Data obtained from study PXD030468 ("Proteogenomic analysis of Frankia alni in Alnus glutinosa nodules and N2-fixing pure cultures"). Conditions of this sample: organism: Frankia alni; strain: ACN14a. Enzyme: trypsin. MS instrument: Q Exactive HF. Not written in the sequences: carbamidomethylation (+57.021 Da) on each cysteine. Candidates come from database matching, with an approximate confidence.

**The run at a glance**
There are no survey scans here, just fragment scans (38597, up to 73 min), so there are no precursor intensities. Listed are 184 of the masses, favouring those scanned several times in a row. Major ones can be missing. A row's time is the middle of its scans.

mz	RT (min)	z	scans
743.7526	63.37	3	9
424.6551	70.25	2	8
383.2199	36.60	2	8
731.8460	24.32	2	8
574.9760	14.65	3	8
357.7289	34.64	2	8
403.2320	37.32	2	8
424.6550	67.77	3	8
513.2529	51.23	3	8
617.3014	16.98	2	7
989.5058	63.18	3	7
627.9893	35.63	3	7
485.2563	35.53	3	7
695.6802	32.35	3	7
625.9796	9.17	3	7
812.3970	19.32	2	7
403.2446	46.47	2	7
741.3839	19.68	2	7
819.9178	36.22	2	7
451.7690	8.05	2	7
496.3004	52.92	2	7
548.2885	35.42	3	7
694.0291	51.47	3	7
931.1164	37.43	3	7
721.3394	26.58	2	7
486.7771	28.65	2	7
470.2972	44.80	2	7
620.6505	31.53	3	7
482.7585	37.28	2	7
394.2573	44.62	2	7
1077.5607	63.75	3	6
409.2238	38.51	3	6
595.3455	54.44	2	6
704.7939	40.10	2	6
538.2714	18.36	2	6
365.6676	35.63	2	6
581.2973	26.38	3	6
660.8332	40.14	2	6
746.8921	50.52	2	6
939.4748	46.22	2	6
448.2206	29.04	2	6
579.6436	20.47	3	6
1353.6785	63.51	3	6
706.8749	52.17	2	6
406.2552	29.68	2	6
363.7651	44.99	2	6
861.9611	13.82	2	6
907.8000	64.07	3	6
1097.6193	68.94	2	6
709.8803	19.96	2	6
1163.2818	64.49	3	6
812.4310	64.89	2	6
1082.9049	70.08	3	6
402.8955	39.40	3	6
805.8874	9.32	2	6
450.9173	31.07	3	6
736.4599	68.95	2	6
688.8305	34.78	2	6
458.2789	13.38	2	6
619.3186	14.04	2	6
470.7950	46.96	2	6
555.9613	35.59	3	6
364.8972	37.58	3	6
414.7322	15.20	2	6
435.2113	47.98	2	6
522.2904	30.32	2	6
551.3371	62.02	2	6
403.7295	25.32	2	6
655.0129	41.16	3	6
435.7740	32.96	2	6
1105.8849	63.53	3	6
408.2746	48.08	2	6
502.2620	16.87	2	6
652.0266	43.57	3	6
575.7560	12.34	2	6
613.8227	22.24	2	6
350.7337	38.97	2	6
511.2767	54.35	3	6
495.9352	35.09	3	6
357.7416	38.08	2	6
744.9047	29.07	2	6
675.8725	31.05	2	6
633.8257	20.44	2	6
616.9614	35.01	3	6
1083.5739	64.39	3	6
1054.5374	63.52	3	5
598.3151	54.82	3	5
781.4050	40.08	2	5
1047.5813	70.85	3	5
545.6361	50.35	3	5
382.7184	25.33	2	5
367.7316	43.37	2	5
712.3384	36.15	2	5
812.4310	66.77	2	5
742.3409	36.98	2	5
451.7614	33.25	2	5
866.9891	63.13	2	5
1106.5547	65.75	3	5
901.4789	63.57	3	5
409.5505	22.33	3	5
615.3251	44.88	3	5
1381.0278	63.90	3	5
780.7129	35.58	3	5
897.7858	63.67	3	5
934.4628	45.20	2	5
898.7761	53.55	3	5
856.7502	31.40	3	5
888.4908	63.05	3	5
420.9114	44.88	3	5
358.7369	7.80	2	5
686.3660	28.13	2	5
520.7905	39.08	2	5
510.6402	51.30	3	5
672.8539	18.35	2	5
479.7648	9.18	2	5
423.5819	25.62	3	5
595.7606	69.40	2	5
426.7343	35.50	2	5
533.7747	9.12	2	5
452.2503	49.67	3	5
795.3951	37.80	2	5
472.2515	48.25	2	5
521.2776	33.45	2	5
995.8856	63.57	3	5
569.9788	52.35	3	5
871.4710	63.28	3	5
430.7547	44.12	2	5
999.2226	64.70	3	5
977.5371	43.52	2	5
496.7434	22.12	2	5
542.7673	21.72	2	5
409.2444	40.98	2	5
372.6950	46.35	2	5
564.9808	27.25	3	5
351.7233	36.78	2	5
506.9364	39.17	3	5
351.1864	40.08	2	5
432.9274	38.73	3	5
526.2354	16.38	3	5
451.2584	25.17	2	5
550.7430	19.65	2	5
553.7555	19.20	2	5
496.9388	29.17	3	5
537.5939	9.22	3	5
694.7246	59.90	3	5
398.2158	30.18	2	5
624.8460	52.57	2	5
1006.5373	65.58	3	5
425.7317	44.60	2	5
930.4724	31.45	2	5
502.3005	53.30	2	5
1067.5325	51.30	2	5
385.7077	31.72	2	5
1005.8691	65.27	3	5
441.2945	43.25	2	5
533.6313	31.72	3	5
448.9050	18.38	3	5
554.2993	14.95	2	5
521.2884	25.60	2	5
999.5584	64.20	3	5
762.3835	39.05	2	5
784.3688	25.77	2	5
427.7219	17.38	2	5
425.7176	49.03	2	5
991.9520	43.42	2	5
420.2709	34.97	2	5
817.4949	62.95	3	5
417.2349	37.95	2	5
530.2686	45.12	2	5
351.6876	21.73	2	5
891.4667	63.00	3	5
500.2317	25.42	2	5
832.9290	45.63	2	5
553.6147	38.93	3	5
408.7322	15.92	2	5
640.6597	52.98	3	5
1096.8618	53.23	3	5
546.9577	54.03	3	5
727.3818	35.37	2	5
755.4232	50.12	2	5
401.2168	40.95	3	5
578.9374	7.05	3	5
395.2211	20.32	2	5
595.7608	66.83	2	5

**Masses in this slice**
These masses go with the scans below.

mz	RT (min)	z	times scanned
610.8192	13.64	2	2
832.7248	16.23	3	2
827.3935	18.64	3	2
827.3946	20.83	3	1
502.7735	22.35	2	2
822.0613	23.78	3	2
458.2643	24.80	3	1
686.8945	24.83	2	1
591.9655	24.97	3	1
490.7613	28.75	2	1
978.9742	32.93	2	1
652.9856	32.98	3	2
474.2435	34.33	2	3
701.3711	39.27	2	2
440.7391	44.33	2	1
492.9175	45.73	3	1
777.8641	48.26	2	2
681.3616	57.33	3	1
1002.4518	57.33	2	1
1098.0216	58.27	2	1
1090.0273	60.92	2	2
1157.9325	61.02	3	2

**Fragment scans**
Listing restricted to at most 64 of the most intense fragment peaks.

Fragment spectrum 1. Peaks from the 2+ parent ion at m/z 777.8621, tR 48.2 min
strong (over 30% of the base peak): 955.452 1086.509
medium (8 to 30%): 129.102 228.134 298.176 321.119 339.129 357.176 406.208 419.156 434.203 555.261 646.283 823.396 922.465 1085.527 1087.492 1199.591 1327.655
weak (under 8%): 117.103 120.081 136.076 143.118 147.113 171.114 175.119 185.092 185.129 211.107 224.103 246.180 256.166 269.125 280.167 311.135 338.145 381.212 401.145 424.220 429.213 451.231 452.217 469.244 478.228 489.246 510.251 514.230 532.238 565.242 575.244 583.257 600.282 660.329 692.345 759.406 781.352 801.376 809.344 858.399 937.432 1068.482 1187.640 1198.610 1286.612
Putative peptide: NGPSLMPGGSFEAYK
Reliability: 90%
Alternatives: n/a
Assignments: 147.113 = y(1), 381.212 = y(3), 510.251 = y(4), 801.376 = y(7), 858.399 = y(8), 955.452 = y(9), 478.228 = y(9)++, 1086.509 = y(10), 1199.591 = y(11), 1286.612 = y(12), 692.345 = y(13)++, 269.125 = b(3), 469.244 = b(5), 600.282 = b(6), 129.102 = y(1)-H2O, 937.432 = y(9)-H2O, 1068.482 = y(10)-H2O, 338.145 = b(4)-H2O, 339.129 = b(4)-NH3, 451.231 = b(5)-H2O, 452.217 = b(5)-NH3, 583.257 = b(6)-NH3, 185.092 = PS internal, 280.167 = PSL-H2O internal, 298.176 = PSL internal, 575.244 = PGGSFE internal, 120.081 = Imm-F, 136.076 = Imm-Y

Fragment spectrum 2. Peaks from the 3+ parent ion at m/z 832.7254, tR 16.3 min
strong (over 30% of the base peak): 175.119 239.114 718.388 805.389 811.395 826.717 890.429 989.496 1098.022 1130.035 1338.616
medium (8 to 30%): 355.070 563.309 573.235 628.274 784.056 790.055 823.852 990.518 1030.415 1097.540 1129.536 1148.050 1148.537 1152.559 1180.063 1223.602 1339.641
Putative peptide: HTGVM[Oxidation]VGM[Oxidation]GQKDAYVGDEAQSKR
Reliability: 90%
Alternatives: n/a
Assignments: 175.119 = y(1), 718.388 = y(6), 890.429 = y(8), 989.496 = y(9), 1152.559 = y(10), 1223.602 = y(11), 1338.616 = y(12), 1129.536 = y(21)++, 1180.063 = y(22)++, 239.114 = b(2), 1148.050 = y(22)-CH4SO++, 628.274 = b(12)-H2O++, 811.395 = prec-CH4SO+++, 826.717 = prec-H2O+++, 1130.035 = y(21)++ M+1

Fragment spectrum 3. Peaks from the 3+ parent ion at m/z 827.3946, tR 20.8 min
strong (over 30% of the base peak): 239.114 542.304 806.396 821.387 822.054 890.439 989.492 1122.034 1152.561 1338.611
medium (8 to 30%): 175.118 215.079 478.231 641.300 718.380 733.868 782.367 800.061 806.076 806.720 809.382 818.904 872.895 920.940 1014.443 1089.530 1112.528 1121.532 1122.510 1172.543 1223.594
Compared with scan 2, this peptide measures about 15.99 Da lighter. The peaks in common include that scan's b(2), y(1), y(6), y(8), y(9), y(10), y(11) and y(12). Moved by the same mass, divided by the ion's charge: that scan's y(21)++ to 1121.532.
Putative peptide: HTGVM[Oxidation]VGMGQKDAYVGDEAQSKR
Reliability: 80%
Alternatives: HTGVMVGM[Oxidation]GQKDAYVGDEAQSKR, 10%
Assignments, taking the likeliest candidate: 175.118 = y(1), 718.380 = y(6), 890.439 = y(8), 989.492 = y(9), 1152.561 = y(10), 1223.594 = y(11), 1338.611 = y(12), 733.868 = y(13)++, 1121.532 = y(21)++, 239.114 = b(2), 641.300 = b(6), 1014.443 = b(10), 1089.530 = y(21)-CH4SO++, 1112.528 = y(21)-H2O++, 872.895 = b(17)-H2O++, 821.387 = prec-H2O+++, 478.231 = KDAY internal, 1122.034 = y(21)++ M+1

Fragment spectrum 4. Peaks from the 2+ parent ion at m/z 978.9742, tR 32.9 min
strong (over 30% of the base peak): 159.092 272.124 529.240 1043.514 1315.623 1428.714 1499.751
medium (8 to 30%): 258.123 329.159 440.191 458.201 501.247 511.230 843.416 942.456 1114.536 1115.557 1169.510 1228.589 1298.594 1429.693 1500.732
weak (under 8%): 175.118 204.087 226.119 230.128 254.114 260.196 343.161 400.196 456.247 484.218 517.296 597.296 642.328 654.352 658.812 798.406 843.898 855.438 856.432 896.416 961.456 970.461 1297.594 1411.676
Putative peptide: unknown

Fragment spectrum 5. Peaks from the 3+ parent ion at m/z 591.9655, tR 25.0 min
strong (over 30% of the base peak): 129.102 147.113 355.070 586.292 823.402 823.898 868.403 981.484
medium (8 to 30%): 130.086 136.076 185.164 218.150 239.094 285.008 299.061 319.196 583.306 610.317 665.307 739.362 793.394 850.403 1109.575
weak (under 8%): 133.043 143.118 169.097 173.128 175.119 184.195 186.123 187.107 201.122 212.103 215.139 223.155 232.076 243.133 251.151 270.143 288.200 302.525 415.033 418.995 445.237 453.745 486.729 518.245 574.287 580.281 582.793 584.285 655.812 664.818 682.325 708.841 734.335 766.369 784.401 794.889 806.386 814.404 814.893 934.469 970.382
Putative peptide: no peptide assigned

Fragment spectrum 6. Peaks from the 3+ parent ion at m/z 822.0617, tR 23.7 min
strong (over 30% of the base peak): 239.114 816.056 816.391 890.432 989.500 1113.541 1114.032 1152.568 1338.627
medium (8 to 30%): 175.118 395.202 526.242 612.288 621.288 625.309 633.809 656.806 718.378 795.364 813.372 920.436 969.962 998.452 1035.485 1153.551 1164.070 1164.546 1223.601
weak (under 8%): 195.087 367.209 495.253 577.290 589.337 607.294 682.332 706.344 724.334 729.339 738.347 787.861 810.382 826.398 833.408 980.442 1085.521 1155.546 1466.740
Relative to scan 2, this peptide measures about 31.99 Da lighter. The peaks in common include scan 2's b(2), y(1), y(6), y(8), y(9), y(10), y(11) and y(12). Moved by the same mass, divided by the ion's charge: that scan's y(21)++ to 1113.541, y(22)++ to 1164.070.
Putative peptide: HTGVMVGMGQKDAYVGDEAQSKR
Reliability: 99%
Alternatives: n/a
Assignments: 175.118 = y(1), 589.337 = y(5), 718.378 = y(6), 833.408 = y(7), 890.432 = y(8), 989.500 = y(9), 495.253 = y(9)++, 1152.568 = y(10), 1223.601 = y(11), 1338.627 = y(12), 1466.740 = y(13), 826.398 = y(15)++, 920.436 = y(17)++, 969.962 = y(18)++, 1035.485 = y(19)++, 1113.541 = y(21)++, 1164.070 = y(22)++, 239.114 = b(2), 395.202 = b(4), 526.242 = b(5), 625.309 = b(6), 682.332 = b(7), 813.372 = b(8), 998.452 = b(10), 621.288 = b(12)++, 656.806 = b(13)++, 738.347 = b(14)++, 787.861 = b(15)++, 816.391 = b(16)++, 1155.546 = y(22)-NH3++, 607.294 = b(6)-H2O, 795.364 = b(8)-H2O, 980.442 = b(10)-H2O, 612.288 = b(12)-H2O++, 729.339 = b(14)-H2O++, 367.209 = a(4), 816.056 = prec-H2O+++

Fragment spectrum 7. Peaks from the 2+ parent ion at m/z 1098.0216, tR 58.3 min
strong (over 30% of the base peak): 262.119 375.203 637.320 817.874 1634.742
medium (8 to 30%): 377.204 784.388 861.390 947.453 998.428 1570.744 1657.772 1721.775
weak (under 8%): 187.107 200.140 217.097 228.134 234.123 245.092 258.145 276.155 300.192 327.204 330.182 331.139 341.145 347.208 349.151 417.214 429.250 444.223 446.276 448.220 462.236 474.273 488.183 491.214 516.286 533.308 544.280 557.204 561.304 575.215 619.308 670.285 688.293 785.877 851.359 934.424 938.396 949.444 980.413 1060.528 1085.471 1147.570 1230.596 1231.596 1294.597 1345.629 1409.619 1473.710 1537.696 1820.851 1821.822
Putative peptide: FNIVSPGADM[Oxidation]SIYFPYTEK
Reliability: 99%
Alternatives: n/a
Assignments: 276.155 = y(2), 377.204 = y(3), 637.320 = y(5), 784.388 = y(6), 947.453 = y(7), 1060.528 = y(8), 1147.570 = y(9), 1294.597 = y(10), 1409.619 = y(11), 1537.696 = y(13), 1634.742 = y(14), 817.874 = y(14)++, 1721.775 = y(15), 861.390 = y(15)++, 1820.851 = y(16), 262.119 = b(2), 375.203 = b(3), 474.273 = b(4), 561.304 = b(5), 258.145 = y(2)-H2O, 619.308 = y(5)-H2O, 1345.629 = y(11)-CH4SO, 1570.744 = y(14)-CH4SO, 785.877 = y(14)-CH4SO++, 1657.772 = y(15)-CH4SO, 245.092 = b(2)-NH3, 544.280 = b(5)-NH3, 234.123 = a(2), 347.208 = a(3), 446.276 = a(4), 533.308 = a(5), 187.107 = VS internal, 200.140 = NI-CO internal, 228.134 = NI internal, 300.192 = IVS internal, 327.204 = NIV internal, 341.145 = PGAD internal, 488.183 = PGADM[Oxidation] internal, 491.214 = PYTE internal, 575.215 = PGADM[Oxidation]S internal

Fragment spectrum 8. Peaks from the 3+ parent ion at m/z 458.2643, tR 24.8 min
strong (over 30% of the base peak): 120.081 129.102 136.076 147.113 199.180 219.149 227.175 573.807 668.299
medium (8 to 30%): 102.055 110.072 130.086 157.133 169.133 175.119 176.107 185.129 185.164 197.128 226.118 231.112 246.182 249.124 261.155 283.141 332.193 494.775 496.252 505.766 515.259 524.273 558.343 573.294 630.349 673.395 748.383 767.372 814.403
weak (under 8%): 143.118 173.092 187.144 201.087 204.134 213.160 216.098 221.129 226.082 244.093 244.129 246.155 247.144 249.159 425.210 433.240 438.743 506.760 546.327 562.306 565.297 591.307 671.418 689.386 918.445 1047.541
Putative peptide: LLVGNKSDLTANK
Reliability: 99%
Alternatives: n/a
Assignments: 147.113 = y(1), 261.155 = y(2), 332.193 = y(3), 433.240 = y(4), 546.327 = y(5), 748.383 = y(7), 438.743 = y(8)++, 1047.541 = y(10), 524.273 = y(10)++, 573.807 = y(11)++, 630.349 = y(12)++, 227.175 = b(2), 129.102 = y(1)-H2O, 130.086 = y(1)-NH3, 244.129 = y(2)-NH3, 565.297 = y(11)-NH3++, 199.180 = a(2)

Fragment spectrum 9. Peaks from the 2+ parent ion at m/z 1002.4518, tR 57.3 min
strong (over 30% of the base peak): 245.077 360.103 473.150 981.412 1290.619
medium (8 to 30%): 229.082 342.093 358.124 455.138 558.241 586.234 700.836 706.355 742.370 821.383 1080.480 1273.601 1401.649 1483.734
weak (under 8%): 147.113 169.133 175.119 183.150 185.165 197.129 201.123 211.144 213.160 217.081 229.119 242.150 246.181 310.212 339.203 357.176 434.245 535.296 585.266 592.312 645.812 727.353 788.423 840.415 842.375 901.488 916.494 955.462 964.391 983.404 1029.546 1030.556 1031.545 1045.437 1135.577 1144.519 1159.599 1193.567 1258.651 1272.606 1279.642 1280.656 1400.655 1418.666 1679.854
Putative peptide: [Acetyl]-ADEDIQPIVCDNGTGMVK
Reliability: 99%
Alternatives: n/a
Assignments: 147.113 = y(1), 246.181 = y(2), 434.245 = y(4), 535.296 = y(5), 592.312 = y(6), 706.355 = y(7), 821.383 = y(8), 981.412 = y(9), 1080.480 = y(10), 1193.567 = y(11), 1290.619 = y(12), 645.812 = y(12)++, 1418.666 = y(13), 229.082 = b(2), 358.124 = b(3), 473.150 = b(4), 586.234 = b(5), 964.391 = y(9)-NH3, 1272.606 = y(12)-H2O, 1273.601 = y(12)-NH3, 1400.655 = y(13)-H2O, 1401.649 = y(13)-NH3, 700.836 = y(13)-H2O++, 455.138 = b(4)-H2O, 558.241 = a(5), 183.150 = PI-CO internal, 185.165 = IV-CO internal, 201.123 = DI-CO internal, 211.144 = PI internal, 213.160 = IV internal, 217.081 = DE-CO internal, 229.119 = DI internal, 242.150 = IQ internal, 245.077 = DE internal, 310.212 = PIV internal, 339.203 = IQP internal, 342.093 = DED-H2O internal, 357.176 = DIQ internal, 360.103 = DED internal, 585.266 = PIVCD internal

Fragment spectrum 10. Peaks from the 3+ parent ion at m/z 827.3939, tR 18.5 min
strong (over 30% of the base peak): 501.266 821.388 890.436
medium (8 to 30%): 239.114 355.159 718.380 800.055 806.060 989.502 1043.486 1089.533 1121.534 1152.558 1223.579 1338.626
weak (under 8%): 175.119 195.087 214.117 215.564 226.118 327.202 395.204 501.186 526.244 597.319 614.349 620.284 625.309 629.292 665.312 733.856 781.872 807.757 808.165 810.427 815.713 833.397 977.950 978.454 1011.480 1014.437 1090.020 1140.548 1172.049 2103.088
Against scan 2, the neutral mass is about 15.99 Da lighter. Recurring here: that scan's b(2), y(1), y(6), y(8), y(9), y(10), y(11) and y(12). Moved by the same mass, divided by the ion's charge: scan 2's y(21)++ to 1121.534, y(22)++ to 1172.049.
Putative peptide: HTGVMVGM[Oxidation]GQKDAYVGDEAQSKR
Reliability: 99%
Alternatives: n/a
Assignments: 175.119 = y(1), 718.380 = y(6), 833.397 = y(7), 890.436 = y(8), 989.502 = y(9), 1152.558 = y(10), 1223.579 = y(11), 1338.626 = y(12), 733.856 = y(13)++, 977.950 = y(18)++, 1043.486 = y(19)++, 1121.534 = y(21)++, 1172.049 = y(22)++, 239.114 = b(2), 395.204 = b(4), 526.244 = b(5), 625.309 = b(6), 1014.437 = b(10), 629.292 = b(12)++, 1011.480 = y(19)-CH4SO++, 1089.533 = y(21)-CH4SO++, 620.284 = b(12)-H2O++, 597.319 = a(6), 806.060 = prec-CH4SO+++, 821.388 = prec-H2O+++, 978.454 = y(18)++ M+1

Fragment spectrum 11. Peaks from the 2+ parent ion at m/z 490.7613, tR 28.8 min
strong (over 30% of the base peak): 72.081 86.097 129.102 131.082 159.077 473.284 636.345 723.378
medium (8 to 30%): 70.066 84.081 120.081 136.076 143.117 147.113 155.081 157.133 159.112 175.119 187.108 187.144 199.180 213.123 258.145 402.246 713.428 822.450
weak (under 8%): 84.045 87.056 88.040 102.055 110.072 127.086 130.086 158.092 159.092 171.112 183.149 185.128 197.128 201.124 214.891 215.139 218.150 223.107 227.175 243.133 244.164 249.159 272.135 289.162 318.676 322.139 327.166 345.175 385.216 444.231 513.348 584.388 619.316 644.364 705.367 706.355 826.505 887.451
Putative peptide: SAVSYALNR
Reliability: 99%
Alternatives: n/a
Assignments: 175.119 = y(1), 289.162 = y(2), 402.246 = y(3), 473.284 = y(4), 636.345 = y(5), 318.676 = y(5)++, 723.378 = y(6), 822.450 = y(7), 159.077 = b(2), 258.145 = b(3), 345.175 = b(4), 158.092 = y(1)-NH3, 272.135 = y(2)-NH3, 385.216 = y(3)-NH3, 619.316 = y(5)-NH3, 705.367 = y(6)-H2O, 706.355 = y(6)-NH3, 327.166 = b(4)-H2O, 131.082 = a(2), 143.117 = AV-CO internal, 157.133 = AL-CO internal, 159.112 = VS-CO internal, 171.112 = AV internal, 185.128 = AL internal, 187.108 = VS internal, 322.139 = SYA internal, 72.081 = Imm-V, 86.097 = Imm-L/I, 87.056 = Imm-N, 136.076 = Imm-Y

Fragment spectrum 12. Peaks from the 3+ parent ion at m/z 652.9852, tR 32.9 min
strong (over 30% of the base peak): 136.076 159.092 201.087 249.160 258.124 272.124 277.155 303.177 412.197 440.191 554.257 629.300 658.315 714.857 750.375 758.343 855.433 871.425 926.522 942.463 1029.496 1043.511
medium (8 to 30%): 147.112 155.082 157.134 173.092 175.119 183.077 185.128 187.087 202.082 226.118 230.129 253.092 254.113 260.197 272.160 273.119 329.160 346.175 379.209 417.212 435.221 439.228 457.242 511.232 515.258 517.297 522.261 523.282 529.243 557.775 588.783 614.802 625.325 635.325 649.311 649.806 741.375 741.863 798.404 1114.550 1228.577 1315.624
Putative peptide: no peptide assigned

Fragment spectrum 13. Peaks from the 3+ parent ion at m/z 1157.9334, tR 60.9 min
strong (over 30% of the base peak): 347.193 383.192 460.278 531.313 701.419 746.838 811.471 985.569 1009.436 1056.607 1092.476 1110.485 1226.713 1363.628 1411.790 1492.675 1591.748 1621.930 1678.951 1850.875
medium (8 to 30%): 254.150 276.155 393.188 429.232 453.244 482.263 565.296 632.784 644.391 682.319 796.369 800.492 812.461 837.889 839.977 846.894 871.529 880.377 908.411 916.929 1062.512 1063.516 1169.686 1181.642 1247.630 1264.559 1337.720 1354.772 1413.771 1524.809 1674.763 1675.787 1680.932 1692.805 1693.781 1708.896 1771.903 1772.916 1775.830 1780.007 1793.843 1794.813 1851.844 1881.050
Putative peptide: TPGHPENFETPGVEVTTGPLGQGIANAVGLALAEK
Reliability: 99%
Alternatives: n/a
Assignments: 276.155 = y(2), 347.193 = y(3), 460.278 = y(4), 531.313 = y(5), 644.391 = y(6), 701.419 = y(7), 800.492 = y(8), 871.529 = y(9), 985.569 = y(10), 1056.607 = y(11), 1169.686 = y(12), 1226.713 = y(13), 1354.772 = y(14), 1411.790 = y(15), 1621.930 = y(17), 811.471 = y(17)++, 1678.951 = y(18), 839.977 = y(18)++, 1780.007 = y(19), 1881.050 = y(20), 1181.642 = y(25)++, 393.188 = b(4), 1009.436 = b(9), 1110.485 = b(10), 1264.559 = b(12), 632.784 = b(12)++, 1363.628 = b(13), 682.319 = b(13)++, 1492.675 = b(14), 746.838 = b(14)++, 1591.748 = b(15), 796.369 = b(15)++, 1692.805 = b(16), 846.894 = b(16)++, 1793.843 = b(17), 1850.875 = b(18), 1092.476 = b(10)-H2O, 1674.763 = b(16)-H2O, 837.889 = b(16)-H2O++, 1775.830 = b(17)-H2O, 916.929 = b(18)-H2O++, 254.150 = PGV internal, 383.192 = PGVE internal, 429.232 = VEVT internal, 453.244 = PLGQG internal, 482.263 = PGVEV internal

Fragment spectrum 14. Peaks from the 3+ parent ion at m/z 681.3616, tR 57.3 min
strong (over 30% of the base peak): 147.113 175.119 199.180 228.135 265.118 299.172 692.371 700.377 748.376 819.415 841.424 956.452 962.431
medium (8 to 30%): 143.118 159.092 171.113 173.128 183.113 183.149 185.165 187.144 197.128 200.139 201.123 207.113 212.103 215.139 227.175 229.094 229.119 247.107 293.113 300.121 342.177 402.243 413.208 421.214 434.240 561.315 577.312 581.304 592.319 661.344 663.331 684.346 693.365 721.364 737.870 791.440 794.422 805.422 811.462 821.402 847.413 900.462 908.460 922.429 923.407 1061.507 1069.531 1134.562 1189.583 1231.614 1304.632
Putative peptide: LLNNLAVDKVDYTNFFR
Reliability: 99%
Alternatives: n/a
Assignments: 175.119 = y(1), 684.346 = y(5), 847.413 = y(6), 962.431 = y(7), 1061.507 = y(8), 1189.583 = y(9), 1304.632 = y(10), 737.870 = y(12)++, 794.422 = y(13)++, 908.460 = y(15)++, 227.175 = b(2), 199.180 = a(2), 299.172 = NLA internal, 342.177 = LNN internal

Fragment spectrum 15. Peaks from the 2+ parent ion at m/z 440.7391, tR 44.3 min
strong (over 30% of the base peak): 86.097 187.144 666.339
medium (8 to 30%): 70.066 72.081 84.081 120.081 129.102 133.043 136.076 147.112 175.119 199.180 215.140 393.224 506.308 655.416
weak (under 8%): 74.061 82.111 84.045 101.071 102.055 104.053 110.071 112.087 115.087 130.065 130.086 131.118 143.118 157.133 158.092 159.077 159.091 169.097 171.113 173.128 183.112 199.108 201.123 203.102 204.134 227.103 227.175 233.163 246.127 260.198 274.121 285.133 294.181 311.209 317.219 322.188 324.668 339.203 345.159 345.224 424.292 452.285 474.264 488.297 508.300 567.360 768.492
Putative peptide: TLCLAFR
Reliability: 45%
Alternatives: TICLAFR, 45%
Assignments, taking the likeliest candidate: 175.119 = y(1), 322.188 = y(2), 393.224 = y(3), 506.308 = y(4), 666.339 = y(5), 215.140 = b(2), 158.092 = y(1)-NH3, 488.297 = y(4)-H2O, 74.061 = a(1), 187.144 = a(2), 246.127 = LC-CO internal, 274.121 = LC internal, 345.159 = CLA internal, 86.097 = Imm-L/I, 112.087 = Imm-R-NH3, 120.081 = Imm-F, 133.043 = Imm-C(cam)

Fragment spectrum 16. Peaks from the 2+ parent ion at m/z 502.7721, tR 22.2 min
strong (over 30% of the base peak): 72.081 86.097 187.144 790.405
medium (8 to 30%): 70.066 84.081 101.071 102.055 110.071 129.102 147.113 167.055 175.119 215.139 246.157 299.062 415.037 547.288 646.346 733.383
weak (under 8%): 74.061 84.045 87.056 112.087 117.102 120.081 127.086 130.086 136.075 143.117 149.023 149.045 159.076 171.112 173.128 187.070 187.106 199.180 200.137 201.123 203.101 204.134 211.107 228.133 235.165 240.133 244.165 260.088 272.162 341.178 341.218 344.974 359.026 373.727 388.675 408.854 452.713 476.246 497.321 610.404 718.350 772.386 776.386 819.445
Putative peptide: TLGSSALEAR
Reliability: 60%
Alternatives: something unlisted, 40%
Assignments: 175.119 = y(1), 246.157 = y(2), 646.346 = y(6), 733.383 = y(7), 790.405 = y(8), 215.139 = b(2), 272.162 = b(3), 772.386 = y(8)-H2O, 341.178 = b(4)-H2O, 74.061 = a(1), 187.144 = a(2), 244.165 = a(3), 143.117 = LG-CO internal, 159.076 = SA internal, 171.112 = LG internal, 84.045 = Imm-E-H2O, 86.097 = Imm-L/I, 102.055 = Imm-E, 112.087 = Imm-R-NH3

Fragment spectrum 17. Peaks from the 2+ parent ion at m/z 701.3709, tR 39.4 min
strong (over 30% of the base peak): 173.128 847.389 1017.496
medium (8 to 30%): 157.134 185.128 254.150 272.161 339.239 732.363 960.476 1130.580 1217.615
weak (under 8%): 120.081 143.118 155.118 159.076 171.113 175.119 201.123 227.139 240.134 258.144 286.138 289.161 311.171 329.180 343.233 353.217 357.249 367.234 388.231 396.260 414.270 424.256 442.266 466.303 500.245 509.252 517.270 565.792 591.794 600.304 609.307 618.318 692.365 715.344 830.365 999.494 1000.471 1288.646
Putative peptide: LASIGLDNTEVNR
Reliability: 99%
Alternatives: n/a
Assignments: 175.119 = y(1), 289.161 = y(2), 388.231 = y(3), 517.270 = y(4), 618.318 = y(5), 732.363 = y(6), 847.389 = y(7), 960.476 = y(8), 1017.496 = y(9), 509.252 = y(9)++, 1130.580 = y(10), 565.792 = y(10)++, 1217.615 = y(11), 609.307 = y(11)++, 1288.646 = y(12), 185.128 = b(2), 272.161 = b(3), 442.266 = b(5), 500.245 = y(4)-NH3, 830.365 = y(7)-NH3, 999.494 = y(9)-H2O, 1000.471 = y(9)-NH3, 254.150 = b(3)-H2O, 367.234 = b(4)-H2O, 424.256 = b(5)-H2O, 157.134 = a(2), 414.270 = a(5), 692.365 = prec-H2O++, 143.118 = IG-CO internal, 159.076 = AS internal, 171.113 = IG internal, 173.128 = SI-CO internal, 201.123 = SI internal, 240.134 = SIG-H2O internal, 258.144 = SIG internal, 286.138 = GLD internal, 329.180 = ASIG internal

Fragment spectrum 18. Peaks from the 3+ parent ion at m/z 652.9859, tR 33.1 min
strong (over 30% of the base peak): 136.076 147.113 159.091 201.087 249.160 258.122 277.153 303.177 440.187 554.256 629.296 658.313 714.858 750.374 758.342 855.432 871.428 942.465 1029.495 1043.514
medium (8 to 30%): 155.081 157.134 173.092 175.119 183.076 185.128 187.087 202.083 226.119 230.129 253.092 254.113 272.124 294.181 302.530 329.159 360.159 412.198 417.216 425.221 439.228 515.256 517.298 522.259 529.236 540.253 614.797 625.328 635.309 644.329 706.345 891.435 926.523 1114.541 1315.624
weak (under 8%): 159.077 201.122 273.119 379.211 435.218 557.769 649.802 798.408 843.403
Putative peptide: not identified

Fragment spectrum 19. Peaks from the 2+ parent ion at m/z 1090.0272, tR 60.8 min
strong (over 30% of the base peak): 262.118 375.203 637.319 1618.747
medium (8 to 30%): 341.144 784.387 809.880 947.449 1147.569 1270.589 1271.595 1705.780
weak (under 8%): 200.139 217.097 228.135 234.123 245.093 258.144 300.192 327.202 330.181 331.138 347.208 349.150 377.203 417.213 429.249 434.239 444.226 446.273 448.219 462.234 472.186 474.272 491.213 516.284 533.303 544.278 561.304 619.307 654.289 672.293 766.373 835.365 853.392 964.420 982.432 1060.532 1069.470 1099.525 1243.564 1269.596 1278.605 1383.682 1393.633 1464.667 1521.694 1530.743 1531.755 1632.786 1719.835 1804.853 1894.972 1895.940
Against scan 7, the neutral mass is about 15.99 Da lighter. The peaks in common include that scan's b(4), b(5), y(3), y(5), y(6), y(7), y(8) and y(9). Moved by the same mass, divided by the ion's charge: scan 7's y(10) to 1278.605, y(11) to 1393.633, y(13) to 1521.694, y(14) to 1618.747, y(14)++ to 809.880.
Putative peptide: FNIVSPGADMSIYFPYTEK
Reliability: 99%
Alternatives: n/a
Assignments: 377.203 = y(3), 637.319 = y(5), 784.387 = y(6), 947.449 = y(7), 1060.532 = y(8), 1147.569 = y(9), 1278.605 = y(10), 1393.633 = y(11), 1464.667 = y(12), 1521.694 = y(13), 1618.747 = y(14), 809.880 = y(14)++, 1705.780 = y(15), 853.392 = y(15)++, 1804.853 = y(16), 262.118 = b(2), 375.203 = b(3), 474.272 = b(4), 561.304 = b(5), 258.144 = y(2)-H2O, 619.307 = y(5)-H2O, 766.373 = y(6)-H2O, 245.093 = b(2)-NH3, 544.278 = b(5)-NH3, 234.123 = a(2), 347.208 = a(3), 446.273 = a(4), 200.139 = NI-CO internal, 228.135 = NI internal, 300.192 = IVS internal, 327.202 = NIV internal, 341.144 = PGAD internal, 472.186 = PGADM internal, 491.213 = PYTE internal

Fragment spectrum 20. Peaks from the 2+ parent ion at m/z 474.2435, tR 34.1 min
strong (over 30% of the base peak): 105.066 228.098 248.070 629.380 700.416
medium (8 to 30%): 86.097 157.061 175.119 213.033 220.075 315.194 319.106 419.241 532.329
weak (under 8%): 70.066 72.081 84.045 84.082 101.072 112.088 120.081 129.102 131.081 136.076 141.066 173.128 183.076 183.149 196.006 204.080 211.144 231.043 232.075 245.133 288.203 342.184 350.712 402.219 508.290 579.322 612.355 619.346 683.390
Putative peptide: SCAPLMLR
Reliability: 95%
Alternatives: n/a
Assignments: 175.119 = y(1), 288.203 = y(2), 419.241 = y(3), 532.329 = y(4), 629.380 = y(5), 315.194 = y(5)++, 700.416 = y(6), 350.712 = y(6)++, 248.070 = b(2), 319.106 = b(3), 402.219 = y(3)-NH3, 612.355 = y(5)-NH3, 683.390 = y(6)-NH3, 220.075 = a(2), 183.149 = PL-CO internal, 204.080 = CA-CO internal, 211.144 = PL internal, 232.075 = CA internal, 245.133 = LM internal, 342.184 = PLM internal, 70.066 = Imm-P, 86.097 = Imm-L/I, 112.088 = Imm-R-NH3

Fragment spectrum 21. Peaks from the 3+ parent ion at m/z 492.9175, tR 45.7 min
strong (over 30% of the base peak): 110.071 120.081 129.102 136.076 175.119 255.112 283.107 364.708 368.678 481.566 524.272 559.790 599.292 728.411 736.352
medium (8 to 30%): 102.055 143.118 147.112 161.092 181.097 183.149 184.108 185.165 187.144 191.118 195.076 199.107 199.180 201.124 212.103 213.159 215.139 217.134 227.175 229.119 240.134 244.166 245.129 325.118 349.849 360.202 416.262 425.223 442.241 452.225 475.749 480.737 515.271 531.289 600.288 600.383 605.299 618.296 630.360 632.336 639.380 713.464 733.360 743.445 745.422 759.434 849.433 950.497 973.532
Putative peptide: NPFAPTLHFNYR
Reliability: 99%
Alternatives: n/a
Assignments: 175.119 = y(1), 452.225 = y(3), 599.292 = y(4), 736.352 = y(5), 368.678 = y(5)++, 849.433 = y(6), 425.223 = y(6)++, 475.749 = y(7)++, 524.272 = y(8)++, 559.790 = y(9)++, 212.103 = b(2), 515.271 = y(8)-H2O++, 195.076 = b(2)-NH3, 184.108 = a(2), 181.097 = PT-H2O internal, 187.144 = TL-CO internal, 199.107 = PT internal, 215.139 = TL internal, 217.134 = PF-CO internal, 245.129 = PF internal, 110.071 = Imm-H, 120.081 = Imm-F, 136.076 = Imm-Y

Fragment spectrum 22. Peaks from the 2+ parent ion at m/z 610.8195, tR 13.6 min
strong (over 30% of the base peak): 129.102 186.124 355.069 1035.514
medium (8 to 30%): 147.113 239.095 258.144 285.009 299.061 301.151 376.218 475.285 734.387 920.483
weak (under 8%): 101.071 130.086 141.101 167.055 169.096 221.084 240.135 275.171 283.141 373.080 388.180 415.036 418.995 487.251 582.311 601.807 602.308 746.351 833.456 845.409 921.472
Putative peptide: GKDSVCVVTQK
Reliability: 99%
Alternatives: n/a
Assignments: 147.113 = y(1), 275.171 = y(2), 376.218 = y(3), 475.285 = y(4), 734.387 = y(6), 833.456 = y(7), 920.483 = y(8), 1035.514 = y(9), 582.311 = y(10)++, 186.124 = b(2), 301.151 = b(3), 388.180 = b(4), 487.251 = b(5), 746.351 = b(7), 129.102 = y(1)-H2O, 130.086 = y(1)-NH3, 258.144 = y(2)-NH3, 169.096 = b(2)-NH3, 283.141 = b(3)-H2O, 601.807 = prec-H2O++, 602.308 = prec-NH3++, 101.071 = Imm-Q

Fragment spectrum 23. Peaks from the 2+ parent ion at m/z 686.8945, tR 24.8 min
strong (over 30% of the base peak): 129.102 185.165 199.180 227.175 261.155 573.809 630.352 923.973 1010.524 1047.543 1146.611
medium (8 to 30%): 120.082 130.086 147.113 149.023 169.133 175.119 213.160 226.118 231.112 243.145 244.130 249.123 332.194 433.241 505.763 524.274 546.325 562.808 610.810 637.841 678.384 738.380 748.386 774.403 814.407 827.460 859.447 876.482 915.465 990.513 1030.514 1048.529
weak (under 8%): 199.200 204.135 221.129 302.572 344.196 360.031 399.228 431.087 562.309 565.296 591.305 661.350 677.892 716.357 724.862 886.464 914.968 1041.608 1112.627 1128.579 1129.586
Same neutral mass as scan 8, at another charge and at about the same time. Recurring here: that scan's y(3), y(4), y(5), y(7), y(10), y(10)++, y(11)++ and y(12)++.
Putative peptide: LLVGNKSDLTANK
Reliability: 99%
Alternatives: n/a
Assignments: 147.113 = y(1), 261.155 = y(2), 332.194 = y(3), 433.241 = y(4), 546.325 = y(5), 661.350 = y(6), 748.386 = y(7), 876.482 = y(8), 990.513 = y(9), 1047.543 = y(10), 524.274 = y(10)++, 1146.611 = y(11), 573.809 = y(11)++, 630.352 = y(12)++, 227.175 = b(2), 827.460 = b(8), 1112.627 = b(11), 129.102 = y(1)-H2O, 130.086 = y(1)-NH3, 243.145 = y(2)-H2O, 244.130 = y(2)-NH3, 859.447 = y(8)-NH3, 1030.514 = y(10)-NH3, 1129.586 = y(11)-NH3, 565.296 = y(11)-NH3++, 199.180 = a(2), 677.892 = prec-H2O++, 678.384 = prec-NH3++, 185.165 = LV-CO internal, 213.160 = LV internal

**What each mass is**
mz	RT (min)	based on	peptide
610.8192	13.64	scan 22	GKDSVCVVTQK
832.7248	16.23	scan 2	HTGVM[Oxidation]VGM[Oxidation]GQKDAYVGDEAQSKR
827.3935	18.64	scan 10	HTGVMVGM[Oxidation]GQKDAYVGDEAQSKR
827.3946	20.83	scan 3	HTGVM[Oxidation]VGMGQKDAYVGDEAQSKR (site uncertain)
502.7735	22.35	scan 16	TLGSSALEAR (uncertain)
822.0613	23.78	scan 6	HTGVMVGMGQKDAYVGDEAQSKR
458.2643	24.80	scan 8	LLVGNKSDLTANK
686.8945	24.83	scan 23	LLVGNKSDLTANK
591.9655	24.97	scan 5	unlabelled
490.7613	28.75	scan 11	SAVSYALNR
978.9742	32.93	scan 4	unlabelled
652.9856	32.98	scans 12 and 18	unlabelled
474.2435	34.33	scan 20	SCAPLMLR
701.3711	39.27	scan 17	LASIGLDNTEVNR
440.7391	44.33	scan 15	TLCLAFR (I or L uncertain)
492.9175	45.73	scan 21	NPFAPTLHFNYR
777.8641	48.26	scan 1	NGPSLMPGGSFEAYK
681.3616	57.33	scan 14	LLNNLAVDKVDYTNFFR
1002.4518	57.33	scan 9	[Acetyl]-ADEDIQPIVCDNGTGMVK
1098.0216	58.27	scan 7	FNIVSPGADM[Oxidation]SIYFPYTEK
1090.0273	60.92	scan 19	FNIVSPGADMSIYFPYTEK
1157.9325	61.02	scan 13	TPGHPENFETPGVEVTTGPLGQGIANAVGLALAEK